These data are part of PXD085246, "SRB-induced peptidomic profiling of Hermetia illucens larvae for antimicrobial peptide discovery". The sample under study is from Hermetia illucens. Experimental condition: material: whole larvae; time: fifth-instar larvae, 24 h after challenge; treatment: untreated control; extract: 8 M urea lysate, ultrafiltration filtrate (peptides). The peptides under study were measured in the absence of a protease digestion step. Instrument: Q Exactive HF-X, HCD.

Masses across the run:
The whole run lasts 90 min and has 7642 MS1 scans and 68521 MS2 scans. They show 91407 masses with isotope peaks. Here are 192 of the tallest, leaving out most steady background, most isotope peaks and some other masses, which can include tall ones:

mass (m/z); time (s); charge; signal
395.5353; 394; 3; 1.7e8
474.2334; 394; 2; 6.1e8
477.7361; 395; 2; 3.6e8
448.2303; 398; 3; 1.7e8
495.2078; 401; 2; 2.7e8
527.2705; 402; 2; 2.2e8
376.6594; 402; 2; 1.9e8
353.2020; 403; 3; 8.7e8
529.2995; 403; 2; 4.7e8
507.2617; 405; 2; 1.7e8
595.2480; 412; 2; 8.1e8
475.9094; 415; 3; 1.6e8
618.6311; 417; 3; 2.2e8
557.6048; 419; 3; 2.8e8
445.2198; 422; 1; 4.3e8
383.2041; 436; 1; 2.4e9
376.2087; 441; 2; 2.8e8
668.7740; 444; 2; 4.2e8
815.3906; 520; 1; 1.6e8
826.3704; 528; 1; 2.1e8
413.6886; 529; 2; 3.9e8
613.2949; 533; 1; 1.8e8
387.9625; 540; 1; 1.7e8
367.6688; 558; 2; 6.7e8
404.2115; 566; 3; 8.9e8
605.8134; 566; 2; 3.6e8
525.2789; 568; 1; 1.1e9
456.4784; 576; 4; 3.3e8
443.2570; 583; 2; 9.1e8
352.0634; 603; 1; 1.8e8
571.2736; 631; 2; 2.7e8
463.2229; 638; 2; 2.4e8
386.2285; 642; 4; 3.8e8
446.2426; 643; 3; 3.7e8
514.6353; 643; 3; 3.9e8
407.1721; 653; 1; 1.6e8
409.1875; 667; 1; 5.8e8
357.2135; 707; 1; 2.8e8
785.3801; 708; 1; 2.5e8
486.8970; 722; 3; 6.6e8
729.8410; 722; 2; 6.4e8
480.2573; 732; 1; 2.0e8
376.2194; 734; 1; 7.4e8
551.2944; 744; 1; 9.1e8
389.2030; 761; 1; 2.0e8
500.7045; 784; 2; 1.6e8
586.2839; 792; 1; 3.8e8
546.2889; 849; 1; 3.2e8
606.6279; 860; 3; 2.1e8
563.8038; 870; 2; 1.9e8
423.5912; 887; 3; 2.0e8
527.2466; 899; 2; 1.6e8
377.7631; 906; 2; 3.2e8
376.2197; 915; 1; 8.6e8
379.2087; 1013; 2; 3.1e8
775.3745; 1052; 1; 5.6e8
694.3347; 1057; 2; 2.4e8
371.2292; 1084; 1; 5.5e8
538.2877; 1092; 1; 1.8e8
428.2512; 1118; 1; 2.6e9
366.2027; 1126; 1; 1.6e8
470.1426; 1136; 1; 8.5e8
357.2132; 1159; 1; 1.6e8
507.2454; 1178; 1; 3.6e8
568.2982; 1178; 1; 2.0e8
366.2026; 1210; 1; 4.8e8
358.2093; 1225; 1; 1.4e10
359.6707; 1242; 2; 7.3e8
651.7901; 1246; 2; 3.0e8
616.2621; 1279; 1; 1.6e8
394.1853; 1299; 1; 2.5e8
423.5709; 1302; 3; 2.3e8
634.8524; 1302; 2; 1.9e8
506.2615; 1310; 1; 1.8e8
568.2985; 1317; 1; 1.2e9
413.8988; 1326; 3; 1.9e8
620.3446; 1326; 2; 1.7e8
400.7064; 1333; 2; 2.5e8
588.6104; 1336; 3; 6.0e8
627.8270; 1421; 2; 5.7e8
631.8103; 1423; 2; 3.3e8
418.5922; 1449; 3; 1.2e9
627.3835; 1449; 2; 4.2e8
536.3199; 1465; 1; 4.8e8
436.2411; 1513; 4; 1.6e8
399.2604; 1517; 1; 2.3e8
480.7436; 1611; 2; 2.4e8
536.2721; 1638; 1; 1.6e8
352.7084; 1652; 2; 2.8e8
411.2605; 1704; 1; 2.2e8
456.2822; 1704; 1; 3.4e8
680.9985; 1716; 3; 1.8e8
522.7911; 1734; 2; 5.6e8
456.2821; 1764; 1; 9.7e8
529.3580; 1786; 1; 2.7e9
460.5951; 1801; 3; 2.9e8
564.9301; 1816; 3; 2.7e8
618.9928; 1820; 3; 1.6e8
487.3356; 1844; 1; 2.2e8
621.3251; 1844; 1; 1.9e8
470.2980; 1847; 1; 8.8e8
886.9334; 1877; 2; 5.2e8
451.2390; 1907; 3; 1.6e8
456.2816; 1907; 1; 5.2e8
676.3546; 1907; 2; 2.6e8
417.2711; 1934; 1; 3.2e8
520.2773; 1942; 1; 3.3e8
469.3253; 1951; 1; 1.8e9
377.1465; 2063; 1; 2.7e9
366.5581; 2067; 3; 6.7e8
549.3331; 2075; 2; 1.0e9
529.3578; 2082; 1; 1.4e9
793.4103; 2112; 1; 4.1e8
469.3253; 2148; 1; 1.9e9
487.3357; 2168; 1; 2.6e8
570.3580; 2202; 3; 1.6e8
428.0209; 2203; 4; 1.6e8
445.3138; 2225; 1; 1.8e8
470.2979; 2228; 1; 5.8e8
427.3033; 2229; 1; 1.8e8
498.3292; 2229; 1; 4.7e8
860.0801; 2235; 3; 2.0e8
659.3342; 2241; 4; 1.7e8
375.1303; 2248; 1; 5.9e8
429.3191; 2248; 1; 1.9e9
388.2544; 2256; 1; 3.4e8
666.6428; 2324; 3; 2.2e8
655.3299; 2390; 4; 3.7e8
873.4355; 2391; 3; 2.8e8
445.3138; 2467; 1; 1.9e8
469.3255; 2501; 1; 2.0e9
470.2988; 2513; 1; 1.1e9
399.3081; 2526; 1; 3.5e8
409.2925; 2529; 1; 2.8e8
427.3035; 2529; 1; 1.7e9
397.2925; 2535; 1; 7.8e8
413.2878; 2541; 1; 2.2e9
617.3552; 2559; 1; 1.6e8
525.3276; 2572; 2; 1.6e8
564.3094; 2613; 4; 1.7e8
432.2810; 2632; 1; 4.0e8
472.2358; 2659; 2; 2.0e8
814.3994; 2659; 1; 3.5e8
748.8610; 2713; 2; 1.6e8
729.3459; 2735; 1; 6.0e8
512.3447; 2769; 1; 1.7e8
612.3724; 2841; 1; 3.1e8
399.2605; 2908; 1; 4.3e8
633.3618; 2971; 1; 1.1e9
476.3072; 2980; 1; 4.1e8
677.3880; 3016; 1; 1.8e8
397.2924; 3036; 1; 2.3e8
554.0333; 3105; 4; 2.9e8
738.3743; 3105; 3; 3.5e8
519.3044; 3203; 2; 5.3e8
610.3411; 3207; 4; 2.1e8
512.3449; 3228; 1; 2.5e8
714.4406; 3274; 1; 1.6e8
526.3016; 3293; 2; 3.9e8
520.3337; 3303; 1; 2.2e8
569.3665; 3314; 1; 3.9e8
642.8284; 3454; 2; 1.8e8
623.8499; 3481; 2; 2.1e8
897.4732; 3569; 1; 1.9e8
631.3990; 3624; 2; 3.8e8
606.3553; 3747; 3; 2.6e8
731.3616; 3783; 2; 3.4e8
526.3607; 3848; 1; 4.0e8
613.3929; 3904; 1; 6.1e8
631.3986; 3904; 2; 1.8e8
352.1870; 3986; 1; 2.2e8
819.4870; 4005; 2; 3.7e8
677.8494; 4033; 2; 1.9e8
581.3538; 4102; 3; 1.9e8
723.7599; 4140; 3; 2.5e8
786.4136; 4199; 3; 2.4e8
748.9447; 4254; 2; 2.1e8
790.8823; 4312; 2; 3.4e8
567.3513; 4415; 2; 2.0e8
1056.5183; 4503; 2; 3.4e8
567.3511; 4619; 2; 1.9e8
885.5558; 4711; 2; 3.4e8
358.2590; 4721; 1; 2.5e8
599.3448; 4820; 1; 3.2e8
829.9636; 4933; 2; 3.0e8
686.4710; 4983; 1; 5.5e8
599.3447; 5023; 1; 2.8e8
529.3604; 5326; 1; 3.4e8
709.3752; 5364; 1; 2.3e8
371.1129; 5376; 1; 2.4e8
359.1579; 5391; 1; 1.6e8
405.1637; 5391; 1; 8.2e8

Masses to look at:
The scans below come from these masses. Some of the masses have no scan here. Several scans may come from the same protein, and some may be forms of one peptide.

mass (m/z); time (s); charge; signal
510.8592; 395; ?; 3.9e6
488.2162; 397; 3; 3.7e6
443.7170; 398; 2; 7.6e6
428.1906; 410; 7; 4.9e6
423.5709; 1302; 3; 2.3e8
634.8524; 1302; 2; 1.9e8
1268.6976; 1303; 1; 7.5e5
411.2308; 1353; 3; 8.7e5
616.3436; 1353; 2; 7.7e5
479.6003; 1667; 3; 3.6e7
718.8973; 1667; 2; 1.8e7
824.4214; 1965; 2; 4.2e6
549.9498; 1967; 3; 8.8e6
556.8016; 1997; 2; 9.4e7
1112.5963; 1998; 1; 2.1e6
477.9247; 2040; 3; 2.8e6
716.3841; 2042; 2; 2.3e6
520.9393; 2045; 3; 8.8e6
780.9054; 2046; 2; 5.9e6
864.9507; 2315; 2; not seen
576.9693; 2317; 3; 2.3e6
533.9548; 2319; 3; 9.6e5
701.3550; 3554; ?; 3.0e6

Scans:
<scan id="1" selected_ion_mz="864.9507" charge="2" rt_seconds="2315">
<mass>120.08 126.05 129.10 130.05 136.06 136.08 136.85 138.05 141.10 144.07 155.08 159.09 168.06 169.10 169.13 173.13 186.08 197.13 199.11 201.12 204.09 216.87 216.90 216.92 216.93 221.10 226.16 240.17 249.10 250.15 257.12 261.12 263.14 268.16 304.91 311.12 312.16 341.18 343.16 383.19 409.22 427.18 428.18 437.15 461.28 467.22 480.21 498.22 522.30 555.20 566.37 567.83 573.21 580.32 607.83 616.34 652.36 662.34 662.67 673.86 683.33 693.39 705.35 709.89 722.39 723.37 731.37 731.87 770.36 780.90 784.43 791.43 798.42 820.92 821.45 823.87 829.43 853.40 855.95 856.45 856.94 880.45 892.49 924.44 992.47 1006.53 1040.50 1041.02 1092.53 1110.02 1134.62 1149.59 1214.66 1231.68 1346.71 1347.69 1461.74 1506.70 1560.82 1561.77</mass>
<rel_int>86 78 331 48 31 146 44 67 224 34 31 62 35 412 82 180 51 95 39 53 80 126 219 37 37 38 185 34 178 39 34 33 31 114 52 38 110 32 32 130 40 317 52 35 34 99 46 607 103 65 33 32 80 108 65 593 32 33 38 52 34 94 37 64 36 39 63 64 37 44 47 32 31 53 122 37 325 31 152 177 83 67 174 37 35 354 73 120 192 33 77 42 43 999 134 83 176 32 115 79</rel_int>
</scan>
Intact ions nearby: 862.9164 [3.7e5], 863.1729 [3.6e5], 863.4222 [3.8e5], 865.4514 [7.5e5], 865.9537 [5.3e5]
Assigned peaks:
  311.12 y2 +YE
  467.22 y3 +R
  580.32 y4 +L
  693.39 y5 +I
  821.45 y6 +Q
  892.49 y7 +A
  1006.53 y8 +N
  1134.62 y9 +K
  567.83 y9^2
  1231.68 y10 +P
  616.34 y10^2
  1346.71 y11 +D
  673.86 y11^2
  1461.74 y12 +D
  731.37 y12^2
  1560.82 y13 +V
  780.90 y13^2
  829.43 y14^2 +P
  169.10 b2 +AP
  268.16 b3 +V
  383.19 b4 +D
  498.22 b5 +D
  723.37 b7 +PK
  1149.59 b11
  709.89 b13^2 +LR
  791.43 b14^2 +Y
  130.05 y1-18
  1214.66 y10-17
  607.83 y10-17^2
  820.92 y14-17^2
  250.15 b3-18
  480.21 b5-18
  705.35 b7-18
  141.10 a2
  240.17 a3
  855.95 precursor-18^2
  856.45 precursor-17^2
  169.13 internal PV-28
  197.13 internal PV
  226.16 internal PK
  312.16 internal PVD
  427.18 internal PVDD
  136.08 imm Y
  731.87 y12^2 M+1
Suggested sequence: APVDDPKNAQILRYE, secure

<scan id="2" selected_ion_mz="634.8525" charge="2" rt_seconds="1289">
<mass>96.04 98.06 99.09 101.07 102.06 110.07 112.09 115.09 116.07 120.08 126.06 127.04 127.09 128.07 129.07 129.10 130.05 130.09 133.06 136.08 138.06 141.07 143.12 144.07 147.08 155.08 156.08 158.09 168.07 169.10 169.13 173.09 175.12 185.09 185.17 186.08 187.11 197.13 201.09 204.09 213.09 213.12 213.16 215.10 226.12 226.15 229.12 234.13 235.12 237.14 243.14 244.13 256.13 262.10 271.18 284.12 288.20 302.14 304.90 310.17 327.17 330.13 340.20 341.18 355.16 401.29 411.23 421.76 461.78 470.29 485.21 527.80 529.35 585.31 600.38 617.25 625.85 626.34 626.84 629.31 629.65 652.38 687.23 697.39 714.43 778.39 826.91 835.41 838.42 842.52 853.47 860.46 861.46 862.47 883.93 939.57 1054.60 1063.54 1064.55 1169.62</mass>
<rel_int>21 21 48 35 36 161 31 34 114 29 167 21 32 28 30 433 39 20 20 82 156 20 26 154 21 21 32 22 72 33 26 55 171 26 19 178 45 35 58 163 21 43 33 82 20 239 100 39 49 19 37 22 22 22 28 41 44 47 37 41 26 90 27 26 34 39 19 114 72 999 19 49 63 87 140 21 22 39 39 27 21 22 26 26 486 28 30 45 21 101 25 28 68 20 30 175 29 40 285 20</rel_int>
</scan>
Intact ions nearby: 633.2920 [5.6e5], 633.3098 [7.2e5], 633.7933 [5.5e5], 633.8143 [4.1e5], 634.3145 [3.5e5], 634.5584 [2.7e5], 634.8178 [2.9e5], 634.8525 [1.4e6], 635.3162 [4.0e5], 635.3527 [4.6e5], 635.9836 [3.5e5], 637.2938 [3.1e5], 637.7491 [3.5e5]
Assigned peaks:
  175.12 y1 +R
  288.20 y2 +L
  401.29 y3 +I
  529.35 y4 +Q
  600.38 y5 +A
  714.43 y6 +N
  842.52 y7 +K
  421.76 y7^2
  939.57 y8 +P
  470.29 y8^2
  1054.60 y9 +D
  527.80 y9^2
  1169.62 y10 +D
  585.31 y10^2
  215.10 b2 +VD
  330.13 b3 +D
  158.09 y1-17
  271.18 y2-17
  697.39 y6-17
  461.78 y8-17^2
  187.11 a2
  302.14 a3
  625.85 precursor-18^2
  626.34 precursor-17^2
  185.09 internal DP-28
  213.09 internal DP
  226.15 internal PK
  340.20 internal PKN
  341.18 internal DPK
  411.23 internal PKNA
  652.38 internal PKNAQI
  101.07 imm Q
  112.09 imm R-17
Suggested sequence: VDDPKNAQILR, secure

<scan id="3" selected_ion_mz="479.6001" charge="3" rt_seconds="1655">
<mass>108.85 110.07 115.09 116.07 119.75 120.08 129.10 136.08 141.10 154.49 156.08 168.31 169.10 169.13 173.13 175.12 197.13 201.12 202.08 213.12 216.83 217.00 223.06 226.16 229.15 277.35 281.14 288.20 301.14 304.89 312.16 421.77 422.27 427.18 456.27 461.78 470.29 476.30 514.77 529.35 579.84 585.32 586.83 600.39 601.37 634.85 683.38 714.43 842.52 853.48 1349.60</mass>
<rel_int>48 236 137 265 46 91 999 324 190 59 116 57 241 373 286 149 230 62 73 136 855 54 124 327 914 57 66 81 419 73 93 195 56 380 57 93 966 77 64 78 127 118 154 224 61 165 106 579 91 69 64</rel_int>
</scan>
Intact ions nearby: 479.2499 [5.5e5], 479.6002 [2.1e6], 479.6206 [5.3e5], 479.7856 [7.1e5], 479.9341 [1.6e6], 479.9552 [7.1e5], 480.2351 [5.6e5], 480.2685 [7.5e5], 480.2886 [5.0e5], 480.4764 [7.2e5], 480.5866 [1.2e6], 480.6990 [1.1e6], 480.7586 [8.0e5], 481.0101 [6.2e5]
Compared with scan 2, this peptide measures about 168.09 Da heavier. The peaks in common include scan 2's y2, y4, y5, y6, y7, y7^2, y8^2 and y10^2.
Assigned peaks:
  175.12 y1 +R
  288.20 y2 +L
  529.35 y4 +QI
  600.39 y5 +A
  714.43 y6 +N
  842.52 y7 +K
  421.77 y7^2
  470.29 y8^2 +P
  585.32 y10^2 +DD
  634.85 y11^2 +V
  683.38 y12^2 +P
  169.10 b2 +AP
  461.78 y8-17^2
  141.10 a2
  312.16 internal PVD
  427.18 internal PVDD
Suggested sequence: APVDDPKNAQILR, secure

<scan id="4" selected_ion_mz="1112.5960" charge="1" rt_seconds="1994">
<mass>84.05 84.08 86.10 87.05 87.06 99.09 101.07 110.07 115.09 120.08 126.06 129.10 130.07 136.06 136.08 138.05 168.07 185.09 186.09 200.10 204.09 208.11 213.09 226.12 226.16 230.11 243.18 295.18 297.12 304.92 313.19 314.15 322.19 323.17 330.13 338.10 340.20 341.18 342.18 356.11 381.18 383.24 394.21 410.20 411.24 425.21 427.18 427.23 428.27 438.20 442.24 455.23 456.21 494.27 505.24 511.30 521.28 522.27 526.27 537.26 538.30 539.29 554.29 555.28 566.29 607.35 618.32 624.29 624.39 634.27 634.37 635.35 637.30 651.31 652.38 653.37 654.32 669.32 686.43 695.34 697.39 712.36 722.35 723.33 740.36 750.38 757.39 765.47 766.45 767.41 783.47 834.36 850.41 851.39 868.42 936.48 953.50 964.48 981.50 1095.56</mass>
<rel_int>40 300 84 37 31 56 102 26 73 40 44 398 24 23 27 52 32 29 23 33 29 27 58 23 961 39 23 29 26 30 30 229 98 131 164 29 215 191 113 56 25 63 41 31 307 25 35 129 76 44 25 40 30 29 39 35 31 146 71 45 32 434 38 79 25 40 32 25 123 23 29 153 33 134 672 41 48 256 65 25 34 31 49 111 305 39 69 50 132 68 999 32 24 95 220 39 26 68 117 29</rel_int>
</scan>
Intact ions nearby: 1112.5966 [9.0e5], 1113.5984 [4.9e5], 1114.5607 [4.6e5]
Relative to scan 2, this peptide measures about 156.10 Da lighter. Shared peaks include that scan's b3. Shifted by that mass: scan 2's y7 to 686.43 (y6 here), y8 to 783.47 (y7 here).
Assigned peaks:
  686.43 y6
  783.47 y7 +P
  330.13 b3 +VDD
  427.18 b4 +P
  555.28 b5 +K
  669.32 b6 +N
  740.36 b7 +A
  868.42 b8 +Q
  981.50 b9 +I
  766.45 y7-17
  537.26 b5-18
  651.31 b6-18
  722.35 b7-18
  723.33 b7-17
  850.41 b8-18
  851.39 b8-17
  964.48 b9-17
  712.36 a7
  1095.56 precursor-17
  313.19 internal AQI
  314.15 internal NAQ
  340.20 internal PKN
  341.18 internal DPK
  411.24 internal PKNA
  427.23 internal NAQI
  442.24 internal KNAQ
  455.23 internal DPKN
  456.21 internal DDPK
  539.29 internal PKNAQ
  84.05 imm Q-17
  84.08 imm K-17
  86.10 imm L/I
  87.06 imm N
  101.07 imm Q
Suggested sequence: VDDPKNAQIL, secure

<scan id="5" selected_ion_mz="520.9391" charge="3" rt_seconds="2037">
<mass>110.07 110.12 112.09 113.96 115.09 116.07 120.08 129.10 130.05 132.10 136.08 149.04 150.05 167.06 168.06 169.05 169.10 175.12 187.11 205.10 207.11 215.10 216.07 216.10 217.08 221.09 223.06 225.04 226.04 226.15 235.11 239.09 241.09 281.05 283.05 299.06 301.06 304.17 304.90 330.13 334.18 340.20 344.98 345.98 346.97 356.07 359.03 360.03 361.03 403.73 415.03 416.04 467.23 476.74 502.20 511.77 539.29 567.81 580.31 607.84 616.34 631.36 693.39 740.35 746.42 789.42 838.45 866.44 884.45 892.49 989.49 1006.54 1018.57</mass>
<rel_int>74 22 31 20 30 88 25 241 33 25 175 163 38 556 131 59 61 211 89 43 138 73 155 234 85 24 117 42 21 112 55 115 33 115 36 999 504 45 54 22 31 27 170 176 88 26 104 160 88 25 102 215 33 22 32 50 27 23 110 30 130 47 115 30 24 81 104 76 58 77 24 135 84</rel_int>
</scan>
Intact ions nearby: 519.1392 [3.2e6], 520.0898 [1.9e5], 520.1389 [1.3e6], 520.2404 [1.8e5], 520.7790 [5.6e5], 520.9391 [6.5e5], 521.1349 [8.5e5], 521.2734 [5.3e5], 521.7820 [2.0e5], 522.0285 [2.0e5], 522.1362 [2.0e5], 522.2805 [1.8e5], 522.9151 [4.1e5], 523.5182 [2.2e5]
Relative to scan 1, the neutral mass is about 168.09 Da lighter. The peaks in common include that scan's y3, y4, y5, y7, y8, y9^2 and y10^2. Shifted by that mass: that scan's b4 to 215.10 (b2 here), b5 to 330.13 (b3 here).
Assigned peaks:
  467.23 y3 +RYE
  580.31 y4 +L
  693.39 y5 +I
  892.49 y7 +AQ
  1006.54 y8 +N
  567.81 y9^2 +K
  616.34 y10^2 +P
  215.10 b2 +VD
  330.13 b3 +D
  740.35 b7
  130.05 y1-18
  989.49 y8-17
  607.84 y10-17^2
  539.29 b10-17^2
  187.11 a2
  112.09 imm R-17
  136.08 imm Y
Suggested sequence: VDDPKNAQILRYE, probable

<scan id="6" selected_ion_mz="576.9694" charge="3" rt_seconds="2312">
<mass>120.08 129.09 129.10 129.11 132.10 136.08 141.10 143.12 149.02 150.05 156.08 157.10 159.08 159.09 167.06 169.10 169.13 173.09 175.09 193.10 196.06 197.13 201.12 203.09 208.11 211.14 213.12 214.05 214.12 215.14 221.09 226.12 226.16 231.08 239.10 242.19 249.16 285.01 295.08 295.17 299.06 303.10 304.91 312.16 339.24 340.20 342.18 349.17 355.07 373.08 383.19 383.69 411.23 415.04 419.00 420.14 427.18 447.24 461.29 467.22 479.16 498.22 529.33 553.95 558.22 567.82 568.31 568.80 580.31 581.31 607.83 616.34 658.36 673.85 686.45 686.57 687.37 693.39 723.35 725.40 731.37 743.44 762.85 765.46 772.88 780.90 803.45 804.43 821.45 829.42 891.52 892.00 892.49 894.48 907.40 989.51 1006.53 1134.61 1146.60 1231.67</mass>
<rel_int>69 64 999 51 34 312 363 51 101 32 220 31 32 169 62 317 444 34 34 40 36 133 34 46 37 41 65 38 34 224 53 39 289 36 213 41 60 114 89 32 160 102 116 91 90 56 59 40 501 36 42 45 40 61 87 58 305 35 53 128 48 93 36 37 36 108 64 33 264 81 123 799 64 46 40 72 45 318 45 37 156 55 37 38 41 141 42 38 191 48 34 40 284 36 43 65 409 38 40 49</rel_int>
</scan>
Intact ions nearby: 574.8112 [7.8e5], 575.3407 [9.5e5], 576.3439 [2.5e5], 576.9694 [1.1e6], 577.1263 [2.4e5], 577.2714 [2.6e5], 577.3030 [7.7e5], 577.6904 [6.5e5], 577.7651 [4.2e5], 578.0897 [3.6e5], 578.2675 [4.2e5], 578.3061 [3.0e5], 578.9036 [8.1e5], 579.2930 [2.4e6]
Same neutral mass as scan 1, in a different charge state and at about the same time. The peaks in common include scan 1's y9, y9^2, y10, y10^2, y11^2, y12^2, y13^2 and y14^2.
Assigned peaks:
  467.22 y3 +RYE
  580.31 y4 +L
  693.39 y5 +I
  821.45 y6 +Q
  411.23 y6^2
  892.49 y7 +A
  1006.53 y8 +N
  1134.61 y9 +K
  567.82 y9^2
  1231.67 y10 +P
  616.34 y10^2
  673.85 y11^2 +D
  731.37 y12^2 +D
  780.90 y13^2 +V
  829.42 y14^2 +P
  169.10 b2 +AP
  383.19 b4 +VD
  498.22 b5 +D
  803.45 y6-18
  804.43 y6-17
  989.51 y8-17
  607.83 y10-17^2
  141.10 a2
  312.16 internal PVD
  340.20 internal PKN
  427.18 internal PVDD
  129.11 imm R
  136.08 imm Y
Suggested sequence: APVDDPKNAQILRYE, secure

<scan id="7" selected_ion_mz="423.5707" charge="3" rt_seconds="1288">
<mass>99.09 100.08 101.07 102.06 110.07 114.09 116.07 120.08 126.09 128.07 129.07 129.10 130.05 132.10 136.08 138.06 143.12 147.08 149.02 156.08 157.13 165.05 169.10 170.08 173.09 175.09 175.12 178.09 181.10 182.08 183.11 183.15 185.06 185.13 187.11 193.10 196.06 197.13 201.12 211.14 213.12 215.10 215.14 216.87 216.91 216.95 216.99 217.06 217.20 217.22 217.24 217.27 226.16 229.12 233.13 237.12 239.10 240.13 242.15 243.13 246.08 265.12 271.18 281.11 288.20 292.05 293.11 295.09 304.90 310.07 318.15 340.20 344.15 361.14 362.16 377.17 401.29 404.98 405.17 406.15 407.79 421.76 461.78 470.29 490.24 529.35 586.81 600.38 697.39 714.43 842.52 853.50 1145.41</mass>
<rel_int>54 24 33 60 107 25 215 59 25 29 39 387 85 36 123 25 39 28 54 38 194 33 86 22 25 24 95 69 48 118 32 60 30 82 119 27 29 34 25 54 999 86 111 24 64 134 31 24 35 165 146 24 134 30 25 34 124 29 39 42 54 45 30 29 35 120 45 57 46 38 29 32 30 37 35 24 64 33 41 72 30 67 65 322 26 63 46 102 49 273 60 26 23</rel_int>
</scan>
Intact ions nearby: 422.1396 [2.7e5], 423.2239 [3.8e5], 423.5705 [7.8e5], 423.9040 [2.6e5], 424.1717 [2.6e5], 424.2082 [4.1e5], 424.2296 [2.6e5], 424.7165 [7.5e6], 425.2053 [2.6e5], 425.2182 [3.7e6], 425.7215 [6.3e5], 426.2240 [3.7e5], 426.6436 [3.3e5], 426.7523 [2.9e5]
Same neutral mass as scan 2, in a different charge state and at about the same time. Recurring here: that scan's y2, y3, y4, y5, y6, y7, y7^2 and y8^2.
Assigned peaks:
  175.12 y1 +R
  288.20 y2 +L
  401.29 y3 +I
  529.35 y4 +Q
  600.38 y5 +A
  714.43 y6 +N
  842.52 y7 +K
  421.76 y7^2
  470.29 y8^2 +P
  215.10 b2 +VD
  271.18 y2-17
  697.39 y6-17
  461.78 y8-17^2
  187.11 a2
  340.20 internal PKN
  101.07 imm Q
Suggested sequence: VDDPKNAQILR, secure

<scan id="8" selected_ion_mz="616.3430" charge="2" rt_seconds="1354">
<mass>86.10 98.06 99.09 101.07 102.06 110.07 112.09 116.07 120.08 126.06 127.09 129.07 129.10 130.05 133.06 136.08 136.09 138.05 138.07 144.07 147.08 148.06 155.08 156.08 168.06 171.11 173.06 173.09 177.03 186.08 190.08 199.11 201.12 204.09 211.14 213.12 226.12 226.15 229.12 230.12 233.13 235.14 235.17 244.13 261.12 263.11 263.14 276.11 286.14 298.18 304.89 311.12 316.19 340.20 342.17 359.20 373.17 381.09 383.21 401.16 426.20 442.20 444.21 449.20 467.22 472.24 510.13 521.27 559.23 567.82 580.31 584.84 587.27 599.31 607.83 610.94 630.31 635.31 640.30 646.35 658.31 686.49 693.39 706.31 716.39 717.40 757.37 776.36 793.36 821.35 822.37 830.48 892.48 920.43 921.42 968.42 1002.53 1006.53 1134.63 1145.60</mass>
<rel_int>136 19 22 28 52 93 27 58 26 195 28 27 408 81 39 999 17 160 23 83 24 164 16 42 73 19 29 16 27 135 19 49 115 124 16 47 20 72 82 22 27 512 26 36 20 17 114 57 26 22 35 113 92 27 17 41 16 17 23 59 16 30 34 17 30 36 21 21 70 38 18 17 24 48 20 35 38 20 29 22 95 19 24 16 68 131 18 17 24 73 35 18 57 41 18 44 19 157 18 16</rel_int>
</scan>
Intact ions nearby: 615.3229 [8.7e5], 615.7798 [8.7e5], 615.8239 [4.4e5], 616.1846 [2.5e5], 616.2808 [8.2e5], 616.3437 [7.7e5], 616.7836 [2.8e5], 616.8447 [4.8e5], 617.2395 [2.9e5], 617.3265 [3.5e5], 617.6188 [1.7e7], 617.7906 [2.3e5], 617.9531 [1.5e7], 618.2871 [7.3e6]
Against scan 5, the neutral mass is about 329.12 Da lighter. Recurring here: that scan's y3, y4, y5, y7, y8 and y9^2.
Assigned peaks:
  148.06 y1 +E
  311.12 y2 +Y
  467.22 y3 +R
  580.31 y4 +L
  693.39 y5 +I
  892.48 y7 +AQ
  1006.53 y8 +N
  1134.63 y9 +K
  567.82 y9^2
  226.15 b2 +PK
  340.20 b3 +N
  130.05 y1-18
  607.83 precursor-17^2
  86.10 imm L/I
  101.07 imm Q
  102.06 imm E
  112.09 imm R-17
  136.08 imm Y
Suggested sequence: PKNAQILRYE, secure

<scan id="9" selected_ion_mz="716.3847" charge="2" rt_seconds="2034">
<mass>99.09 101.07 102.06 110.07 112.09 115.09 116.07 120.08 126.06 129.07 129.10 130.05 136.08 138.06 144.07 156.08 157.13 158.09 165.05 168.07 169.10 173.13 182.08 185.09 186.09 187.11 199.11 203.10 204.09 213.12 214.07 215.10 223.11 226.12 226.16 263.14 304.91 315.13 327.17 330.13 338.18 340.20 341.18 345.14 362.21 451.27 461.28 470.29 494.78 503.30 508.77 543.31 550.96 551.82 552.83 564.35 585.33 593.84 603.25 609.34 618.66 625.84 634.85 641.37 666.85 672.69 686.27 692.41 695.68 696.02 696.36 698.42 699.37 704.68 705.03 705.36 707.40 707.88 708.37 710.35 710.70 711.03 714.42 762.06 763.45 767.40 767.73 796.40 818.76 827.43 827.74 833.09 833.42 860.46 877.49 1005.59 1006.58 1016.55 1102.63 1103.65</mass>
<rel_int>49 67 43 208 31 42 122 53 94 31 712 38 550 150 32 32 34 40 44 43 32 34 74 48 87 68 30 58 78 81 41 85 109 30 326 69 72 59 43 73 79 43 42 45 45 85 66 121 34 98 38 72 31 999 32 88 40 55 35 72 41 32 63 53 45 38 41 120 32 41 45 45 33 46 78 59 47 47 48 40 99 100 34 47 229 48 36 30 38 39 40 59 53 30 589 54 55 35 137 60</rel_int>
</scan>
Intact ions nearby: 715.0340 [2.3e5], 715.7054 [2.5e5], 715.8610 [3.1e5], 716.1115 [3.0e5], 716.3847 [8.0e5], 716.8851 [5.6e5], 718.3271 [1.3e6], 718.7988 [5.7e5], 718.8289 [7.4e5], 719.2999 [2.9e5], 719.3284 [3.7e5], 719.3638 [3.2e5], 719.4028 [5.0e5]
Relative to scan 5, this peptide measures about 129.04 Da lighter. Shared peaks include that scan's b2 and b3. Moved by the same mass: scan 5's y3 to 338.18 (y2 here), y4 to 451.27 (y3 here), y5 to 564.35 (y4 here), y7 to 763.45 (y6 here), y8 to 877.49 (y7 here).
Assigned peaks:
  182.08 y1 +Y
  338.18 y2 +R
  451.27 y3 +L
  564.35 y4 +I
  692.41 y5 +Q
  763.45 y6 +A
  877.49 y7 +N
  1005.59 y8 +K
  503.30 y8^2
  1102.63 y9 +P
  551.82 y9^2
  609.34 y10^2 +D
  666.85 y11^2 +D
  215.10 b2 +VD
  330.13 b3 +D
  625.84 b11^2
  860.46 y7-17
  494.78 y8-17^2
  543.31 y9-17^2
  187.11 a2
  158.09 internal NA-28
  186.09 internal NA
  226.16 internal PK
  340.20 internal PKN
  341.18 internal DPK
  101.07 imm Q
  112.09 imm R-17
  136.08 imm Y
  1006.58 y8 M+1
Suggested sequence: VDDPKNAQILRY, secure

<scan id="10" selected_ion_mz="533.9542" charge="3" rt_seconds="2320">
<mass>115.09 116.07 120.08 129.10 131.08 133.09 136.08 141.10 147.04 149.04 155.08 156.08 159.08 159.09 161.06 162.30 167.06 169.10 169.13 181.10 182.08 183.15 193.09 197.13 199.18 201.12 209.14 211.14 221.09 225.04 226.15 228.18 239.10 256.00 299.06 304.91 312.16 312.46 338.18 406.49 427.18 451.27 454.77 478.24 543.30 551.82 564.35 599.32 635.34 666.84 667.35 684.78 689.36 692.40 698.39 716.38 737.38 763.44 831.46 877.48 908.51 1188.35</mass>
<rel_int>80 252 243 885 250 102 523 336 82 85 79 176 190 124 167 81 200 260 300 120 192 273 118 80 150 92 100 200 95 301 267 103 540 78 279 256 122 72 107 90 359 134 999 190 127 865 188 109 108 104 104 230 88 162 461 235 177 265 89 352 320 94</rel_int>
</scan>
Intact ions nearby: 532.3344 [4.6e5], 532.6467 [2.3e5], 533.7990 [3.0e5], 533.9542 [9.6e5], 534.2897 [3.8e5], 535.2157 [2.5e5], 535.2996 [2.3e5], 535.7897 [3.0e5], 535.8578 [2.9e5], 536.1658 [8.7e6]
Against scan 6, this peptide measures about 129.05 Da lighter. The peaks in common include that scan's b2. Moved by the same mass: scan 6's y3 to 338.18 (y2 here), y4 to 451.27 (y3 here), y5 to 564.35 (y4 here), y6 to 692.40 (y5 here), y7 to 763.44 (y6 here).
Assigned peaks:
  182.08 y1 +Y
  338.18 y2 +R
  451.27 y3 +L
  564.35 y4 +I
  692.40 y5 +Q
  763.44 y6 +A
  877.48 y7 +N
  551.82 y9^2 +PK
  666.84 y11^2 +DD
  716.38 y12^2 +V
  169.10 b2 +AP
  543.30 y9-17^2
  141.10 a2
  312.16 internal PVD
  427.18 internal PVDD
  136.08 imm Y
  667.35 y11^2 M+1
Suggested sequence: APVDDPKNAQILRY, secure

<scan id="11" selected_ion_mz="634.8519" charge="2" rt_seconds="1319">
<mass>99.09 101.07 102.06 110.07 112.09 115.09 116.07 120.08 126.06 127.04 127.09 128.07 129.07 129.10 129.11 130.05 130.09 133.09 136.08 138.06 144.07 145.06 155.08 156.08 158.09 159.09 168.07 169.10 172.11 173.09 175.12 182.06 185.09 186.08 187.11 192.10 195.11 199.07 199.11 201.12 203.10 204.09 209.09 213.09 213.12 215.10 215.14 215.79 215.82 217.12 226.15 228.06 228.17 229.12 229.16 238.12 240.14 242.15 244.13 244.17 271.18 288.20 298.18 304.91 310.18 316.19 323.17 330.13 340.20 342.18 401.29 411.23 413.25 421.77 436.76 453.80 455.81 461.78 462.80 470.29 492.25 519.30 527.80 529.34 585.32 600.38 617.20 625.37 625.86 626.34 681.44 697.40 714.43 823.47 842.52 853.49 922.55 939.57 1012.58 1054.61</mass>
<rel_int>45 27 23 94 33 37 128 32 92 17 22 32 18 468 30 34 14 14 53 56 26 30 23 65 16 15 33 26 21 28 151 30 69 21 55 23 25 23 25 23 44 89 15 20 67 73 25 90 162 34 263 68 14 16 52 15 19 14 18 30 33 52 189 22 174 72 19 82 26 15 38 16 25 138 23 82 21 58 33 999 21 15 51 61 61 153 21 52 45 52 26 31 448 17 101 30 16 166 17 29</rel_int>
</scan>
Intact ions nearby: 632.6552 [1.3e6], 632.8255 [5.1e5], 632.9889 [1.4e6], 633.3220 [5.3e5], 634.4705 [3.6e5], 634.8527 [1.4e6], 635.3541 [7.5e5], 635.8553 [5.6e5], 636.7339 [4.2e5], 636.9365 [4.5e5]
Same neutral mass as scan 7, at another charge. Recurring here: scan 7's y2, y3, y4, y5, y6, y7, y7^2 and y8^2.
Assigned peaks:
  175.12 y1 +R
  288.20 y2 +L
  401.29 y3 +I
  529.34 y4 +Q
  600.38 y5 +A
  714.43 y6 +N
  842.52 y7 +K
  421.77 y7^2
  939.57 y8 +P
  470.29 y8^2
  1054.61 y9 +D
  527.80 y9^2
  585.32 y10^2 +D
  215.10 b2 +VD
  330.13 b3 +D
  158.09 y1-17
  271.18 y2-17
  697.40 y6-17
  413.25 y7-17^2
  922.55 y8-17
  461.78 y8-17^2
  519.30 y9-17^2
  187.11 a2
  626.34 precursor-17^2
  185.09 internal DP-28
  213.09 internal DP
  226.15 internal PK
  242.15 internal QI
  340.20 internal PKN
  411.23 internal PKNA
  101.07 imm Q
  112.09 imm R-17
  129.11 imm R
Suggested sequence: VDDPKNAQILR, secure

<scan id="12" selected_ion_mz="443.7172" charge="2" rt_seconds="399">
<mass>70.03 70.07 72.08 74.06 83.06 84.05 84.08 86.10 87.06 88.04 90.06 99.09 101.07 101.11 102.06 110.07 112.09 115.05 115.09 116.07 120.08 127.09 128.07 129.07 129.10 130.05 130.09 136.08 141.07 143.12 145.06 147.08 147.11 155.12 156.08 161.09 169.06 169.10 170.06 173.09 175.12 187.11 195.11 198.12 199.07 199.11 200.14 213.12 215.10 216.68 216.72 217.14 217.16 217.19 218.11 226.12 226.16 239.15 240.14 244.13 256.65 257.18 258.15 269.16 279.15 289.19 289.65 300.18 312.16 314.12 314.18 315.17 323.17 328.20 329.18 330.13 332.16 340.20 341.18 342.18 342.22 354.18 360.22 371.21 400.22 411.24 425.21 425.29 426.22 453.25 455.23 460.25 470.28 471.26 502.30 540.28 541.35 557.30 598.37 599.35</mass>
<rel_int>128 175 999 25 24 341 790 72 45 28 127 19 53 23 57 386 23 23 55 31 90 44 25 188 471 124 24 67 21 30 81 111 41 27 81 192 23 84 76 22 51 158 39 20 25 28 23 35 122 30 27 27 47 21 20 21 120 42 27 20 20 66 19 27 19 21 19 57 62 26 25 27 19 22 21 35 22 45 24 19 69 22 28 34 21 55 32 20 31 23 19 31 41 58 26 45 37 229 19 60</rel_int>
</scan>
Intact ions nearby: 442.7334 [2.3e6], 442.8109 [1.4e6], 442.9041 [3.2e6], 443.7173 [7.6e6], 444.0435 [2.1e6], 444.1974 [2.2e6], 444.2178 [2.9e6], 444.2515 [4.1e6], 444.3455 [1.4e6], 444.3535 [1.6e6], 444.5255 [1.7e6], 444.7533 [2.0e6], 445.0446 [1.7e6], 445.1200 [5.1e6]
Relative to scan 4, the neutral mass is about 226.17 Da lighter. The peaks in common include scan 4's b3. Shifted by that mass: scan 4's y6 to 460.25 (y4 here), y7 to 557.30 (y5 here).
Assigned peaks:
  147.08 y1 +Q
  218.11 y2 +A
  332.16 y3 +N
  460.25 y4 +K
  557.30 y5 +P
  279.15 y5^2
  215.10 b2 +VD
  330.13 b3 +D
  129.07 y1-18
  130.05 y1-17
  540.28 y5-17
  187.11 a2
  314.18 internal KNA
  340.20 internal PKN
  455.23 internal DPKN
  70.07 imm P
  72.08 imm V
  84.05 imm Q-17
  84.08 imm K-17
  87.06 imm N
  88.04 imm D
  101.07 imm Q
  101.11 imm K
Suggested sequence: VDDPKNAQ, probable

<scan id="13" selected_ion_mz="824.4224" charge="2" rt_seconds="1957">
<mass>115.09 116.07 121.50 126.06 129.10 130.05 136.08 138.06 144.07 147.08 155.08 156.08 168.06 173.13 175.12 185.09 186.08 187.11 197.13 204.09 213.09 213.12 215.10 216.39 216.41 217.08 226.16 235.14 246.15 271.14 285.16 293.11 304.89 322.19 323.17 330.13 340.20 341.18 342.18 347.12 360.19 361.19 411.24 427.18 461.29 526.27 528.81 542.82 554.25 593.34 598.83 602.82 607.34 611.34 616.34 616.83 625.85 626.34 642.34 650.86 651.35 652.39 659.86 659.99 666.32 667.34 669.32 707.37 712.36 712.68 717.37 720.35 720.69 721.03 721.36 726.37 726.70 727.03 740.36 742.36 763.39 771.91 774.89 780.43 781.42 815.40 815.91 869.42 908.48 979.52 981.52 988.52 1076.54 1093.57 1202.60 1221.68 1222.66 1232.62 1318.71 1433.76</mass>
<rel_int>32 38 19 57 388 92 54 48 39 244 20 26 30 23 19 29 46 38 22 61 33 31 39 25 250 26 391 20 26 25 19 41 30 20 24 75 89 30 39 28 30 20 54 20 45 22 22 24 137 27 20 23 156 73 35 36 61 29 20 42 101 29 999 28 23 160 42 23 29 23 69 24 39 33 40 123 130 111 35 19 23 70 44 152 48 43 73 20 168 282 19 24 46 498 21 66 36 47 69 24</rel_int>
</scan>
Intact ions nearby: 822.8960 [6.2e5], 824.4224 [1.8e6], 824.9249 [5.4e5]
Compared with scan 5, the neutral mass is about 87.03 Da heavier. Shared peaks include that scan's b2, b3 and b7. Moved by the same mass: scan 5's y3 to 554.25 (y4 here), y4 to 667.34 (y5 here), y5 to 780.43 (y6 here), y7 to 979.52 (y8 here), y8 to 1093.57 (y9 here).
Assigned peaks:
  554.25 y4
  667.34 y5 +L
  780.43 y6 +I
  908.48 y7 +Q
  979.52 y8 +A
  1093.57 y9 +N
  611.34 y10^2 +K
  1318.71 y11 +P
  659.86 y11^2
  1433.76 y12 +D
  717.37 y12^2
  774.89 y13^2 +D
  215.10 b2 +VD
  330.13 b3 +D
  427.18 b4 +P
  669.32 b6 +KN
  740.36 b7 +A
  981.52 b9 +QI
  625.85 b11^2 +LR
  707.37 b12^2 +Y
  771.91 b13^2 +E
  217.08 y2-18
  763.39 y6-17
  1076.54 y9-17
  602.82 y10-17^2
  650.86 y11-18^2
  651.35 y11-17^2
  616.83 b11-18^2
  187.11 a2
  712.36 a7
  815.91 precursor-17^2
  185.09 internal DP-28
  213.09 internal DP
  226.16 internal PK
  293.11 internal YE
  340.20 internal PKN
  341.18 internal DPK
  411.24 internal PKNA
  136.08 imm Y
Suggested sequence: VDDPKNAQILRYES, secure

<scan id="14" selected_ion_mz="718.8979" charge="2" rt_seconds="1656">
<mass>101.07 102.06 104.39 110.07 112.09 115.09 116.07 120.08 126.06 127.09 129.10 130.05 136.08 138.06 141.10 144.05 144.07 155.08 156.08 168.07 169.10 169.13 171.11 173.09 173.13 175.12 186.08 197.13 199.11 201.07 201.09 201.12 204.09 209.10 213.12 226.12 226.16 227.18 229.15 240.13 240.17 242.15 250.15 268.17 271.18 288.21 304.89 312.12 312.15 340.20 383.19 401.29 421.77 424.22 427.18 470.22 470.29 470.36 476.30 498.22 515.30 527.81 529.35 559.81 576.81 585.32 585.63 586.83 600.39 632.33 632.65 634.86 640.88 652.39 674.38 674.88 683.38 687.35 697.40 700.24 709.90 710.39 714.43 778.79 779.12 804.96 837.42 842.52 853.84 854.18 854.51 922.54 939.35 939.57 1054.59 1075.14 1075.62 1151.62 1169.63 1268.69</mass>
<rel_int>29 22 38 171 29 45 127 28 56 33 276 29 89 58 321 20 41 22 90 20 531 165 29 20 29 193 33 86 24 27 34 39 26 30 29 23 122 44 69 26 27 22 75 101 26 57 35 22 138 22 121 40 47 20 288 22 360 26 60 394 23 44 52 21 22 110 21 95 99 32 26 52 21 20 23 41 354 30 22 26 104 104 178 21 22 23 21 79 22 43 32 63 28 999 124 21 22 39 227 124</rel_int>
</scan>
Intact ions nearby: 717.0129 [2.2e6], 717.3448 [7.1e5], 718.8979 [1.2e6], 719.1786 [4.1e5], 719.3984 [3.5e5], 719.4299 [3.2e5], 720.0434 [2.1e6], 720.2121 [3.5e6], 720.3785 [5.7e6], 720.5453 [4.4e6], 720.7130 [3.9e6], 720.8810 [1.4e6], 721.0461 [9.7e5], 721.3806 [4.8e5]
The same neutral mass as scan 3, at another charge and at about the same time. Shared peaks include that scan's y5, y6, y7, y7^2, y8^2, y10^2, y11^2 and y12^2.
Assigned peaks:
  175.12 y1 +R
  288.21 y2 +L
  401.29 y3 +I
  529.35 y4 +Q
  600.39 y5 +A
  714.43 y6 +N
  842.52 y7 +K
  421.77 y7^2
  939.57 y8 +P
  470.29 y8^2
  1054.59 y9 +D
  527.81 y9^2
  1169.63 y10 +D
  585.32 y10^2
  1268.69 y11 +V
  634.86 y11^2
  683.38 y12^2 +P
  169.10 b2 +AP
  268.17 b3 +V
  383.19 b4 +D
  498.22 b5 +D
  837.42 b8 +PKN
  271.18 y2-17
  697.40 y6-17
  922.54 y8-17
  1151.62 y10-18
  576.81 y10-17^2
  674.38 y12-18^2
  250.15 b3-18
  141.10 a2
  240.17 a3
  470.22 a5
  709.90 precursor-18^2
  710.39 precursor-17^2
  169.13 internal PV-28
  197.13 internal PV
  226.16 internal PK
  227.18 internal IL
  242.15 internal QI
  312.15 internal PVD
  340.20 internal PKN
  427.18 internal PVDD
  101.07 imm Q
  112.09 imm R-17
Suggested sequence: APVDDPKNAQILR, secure

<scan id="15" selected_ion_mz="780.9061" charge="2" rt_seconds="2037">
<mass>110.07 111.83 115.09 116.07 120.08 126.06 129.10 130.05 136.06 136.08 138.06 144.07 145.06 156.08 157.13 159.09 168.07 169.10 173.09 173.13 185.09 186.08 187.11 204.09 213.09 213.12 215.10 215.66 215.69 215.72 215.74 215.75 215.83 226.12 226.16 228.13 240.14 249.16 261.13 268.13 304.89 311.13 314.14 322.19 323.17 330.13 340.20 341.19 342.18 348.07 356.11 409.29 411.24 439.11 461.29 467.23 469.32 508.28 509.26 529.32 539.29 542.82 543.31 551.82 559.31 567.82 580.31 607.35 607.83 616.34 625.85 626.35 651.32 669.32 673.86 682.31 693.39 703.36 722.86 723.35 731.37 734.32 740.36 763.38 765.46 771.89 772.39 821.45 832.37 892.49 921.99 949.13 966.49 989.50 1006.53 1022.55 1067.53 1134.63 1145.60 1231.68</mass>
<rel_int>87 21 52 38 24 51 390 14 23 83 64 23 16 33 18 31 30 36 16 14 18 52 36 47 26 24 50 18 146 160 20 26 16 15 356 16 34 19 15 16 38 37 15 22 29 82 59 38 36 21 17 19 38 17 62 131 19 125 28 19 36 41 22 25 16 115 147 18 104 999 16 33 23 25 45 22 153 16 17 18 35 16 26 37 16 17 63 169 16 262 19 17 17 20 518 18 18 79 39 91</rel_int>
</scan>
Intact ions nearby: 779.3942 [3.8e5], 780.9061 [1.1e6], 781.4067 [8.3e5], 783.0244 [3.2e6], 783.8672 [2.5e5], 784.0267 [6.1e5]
The same neutral mass as scan 5, at another charge and at about the same time. Shared peaks include scan 5's b7, y3, y4, y5, y7, y8, y9^2 and y10^2.
Assigned peaks:
  311.13 y2 +YE
  467.23 y3 +R
  580.31 y4 +L
  693.39 y5 +I
  821.45 y6 +Q
  892.49 y7 +A
  1006.53 y8 +N
  1134.63 y9 +K
  567.82 y9^2
  1231.68 y10 +P
  616.34 y10^2
  673.86 y11^2 +D
  731.37 y12^2 +D
  215.10 b2 +VD
  330.13 b3 +D
  669.32 b6 +PKN
  740.36 b7 +A
  625.85 b11^2
  130.05 y1-18
  989.50 y8-17
  559.31 y9-17^2
  607.35 y10-18^2
  607.83 y10-17^2
  722.86 y12-17^2
  651.32 b6-18
  187.11 a2
  771.89 precursor-18^2
  772.39 precursor-17^2
  185.09 internal DP-28
  213.09 internal DP
  226.16 internal PK
  314.14 internal NAQ
  340.20 internal PKN
  341.19 internal DPK
  411.24 internal PKNA
  539.29 internal PKNAQ
  136.08 imm Y
Suggested sequence: VDDPKNAQILRYE, secure

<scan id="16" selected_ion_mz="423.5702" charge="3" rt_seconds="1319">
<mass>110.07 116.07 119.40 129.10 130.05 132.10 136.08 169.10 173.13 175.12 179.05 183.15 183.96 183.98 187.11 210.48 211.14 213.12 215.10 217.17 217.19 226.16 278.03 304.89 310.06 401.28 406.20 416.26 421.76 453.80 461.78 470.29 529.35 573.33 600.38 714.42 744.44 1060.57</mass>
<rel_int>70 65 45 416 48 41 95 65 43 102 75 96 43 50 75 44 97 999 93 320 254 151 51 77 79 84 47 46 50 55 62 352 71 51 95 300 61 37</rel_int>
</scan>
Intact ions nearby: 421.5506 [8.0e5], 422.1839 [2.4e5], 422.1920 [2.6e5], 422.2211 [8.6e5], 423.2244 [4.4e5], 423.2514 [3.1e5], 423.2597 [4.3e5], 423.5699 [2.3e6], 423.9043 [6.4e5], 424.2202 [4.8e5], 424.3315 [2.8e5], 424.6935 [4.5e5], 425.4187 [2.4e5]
The same neutral mass as scan 11, at another charge and at about the same time. Recurring here: scan 11's b2, y1, y3, y4, y5, y6, y7^2 and y8^2.
Assigned peaks:
  175.12 y1 +R
  401.28 y3 +IL
  529.35 y4 +Q
  600.38 y5 +A
  714.42 y6 +N
  421.76 y7^2 +K
  470.29 y8^2 +P
  215.10 b2 +VD
  461.78 y8-17^2
  187.11 a2
Suggested sequence: VDDPKNAQILR, secure

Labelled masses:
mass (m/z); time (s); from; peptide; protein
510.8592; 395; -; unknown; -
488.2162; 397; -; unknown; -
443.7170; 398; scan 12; VDDPKNAQ; Uncharacterized protein (A0A7R8UM20)
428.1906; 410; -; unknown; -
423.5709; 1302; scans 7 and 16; VDDPKNAQILR; Uncharacterized protein (A0A7R8UM20)
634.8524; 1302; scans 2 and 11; VDDPKNAQILR; Uncharacterized protein (A0A7R8UM20)
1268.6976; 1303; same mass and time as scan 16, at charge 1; VDDPKNAQILR; Uncharacterized protein (A0A7R8UM20)
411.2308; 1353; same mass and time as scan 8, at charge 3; PKNAQILRYE; Uncharacterized protein (A0A7R8UM20)
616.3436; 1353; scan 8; PKNAQILRYE; Uncharacterized protein (A0A7R8UM20)
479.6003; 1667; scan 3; APVDDPKNAQILR; Uncharacterized protein (A0A7R8UM20)
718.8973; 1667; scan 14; APVDDPKNAQILR; Uncharacterized protein (A0A7R8UM20)
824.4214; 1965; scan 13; VDDPKNAQILRYES; Uncharacterized protein (A0A7R8UM20)
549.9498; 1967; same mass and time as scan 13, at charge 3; VDDPKNAQILRYES; Uncharacterized protein (A0A7R8UM20)
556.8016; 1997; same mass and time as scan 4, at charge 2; VDDPKNAQIL; Uncharacterized protein (A0A7R8UM20)
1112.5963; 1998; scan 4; VDDPKNAQIL; Uncharacterized protein (A0A7R8UM20)
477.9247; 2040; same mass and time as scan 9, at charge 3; VDDPKNAQILRY; Uncharacterized protein (A0A7R8UM20)
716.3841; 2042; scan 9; VDDPKNAQILRY; Uncharacterized protein (A0A7R8UM20)
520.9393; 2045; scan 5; VDDPKNAQILRYE; Uncharacterized protein (A0A7R8UM20)
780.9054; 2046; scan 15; VDDPKNAQILRYE; Uncharacterized protein (A0A7R8UM20)
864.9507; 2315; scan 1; APVDDPKNAQILRYE; Uncharacterized protein (A0A7R8UM20)
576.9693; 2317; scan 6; APVDDPKNAQILRYE; Uncharacterized protein (A0A7R8UM20)
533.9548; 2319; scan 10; APVDDPKNAQILRY; Uncharacterized protein (A0A7R8UM20)
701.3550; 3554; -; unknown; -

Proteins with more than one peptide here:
- Scans 1, 2, 3, 4, 5, 6, 7, 8, 9, 10, 11, 12, 13, 14, 15 and 16: 10 peptides of Uncharacterized protein (HERILL_LOCUS6159, A0A7R8UM20). These scans cover residues 17-32 of its 105 residues.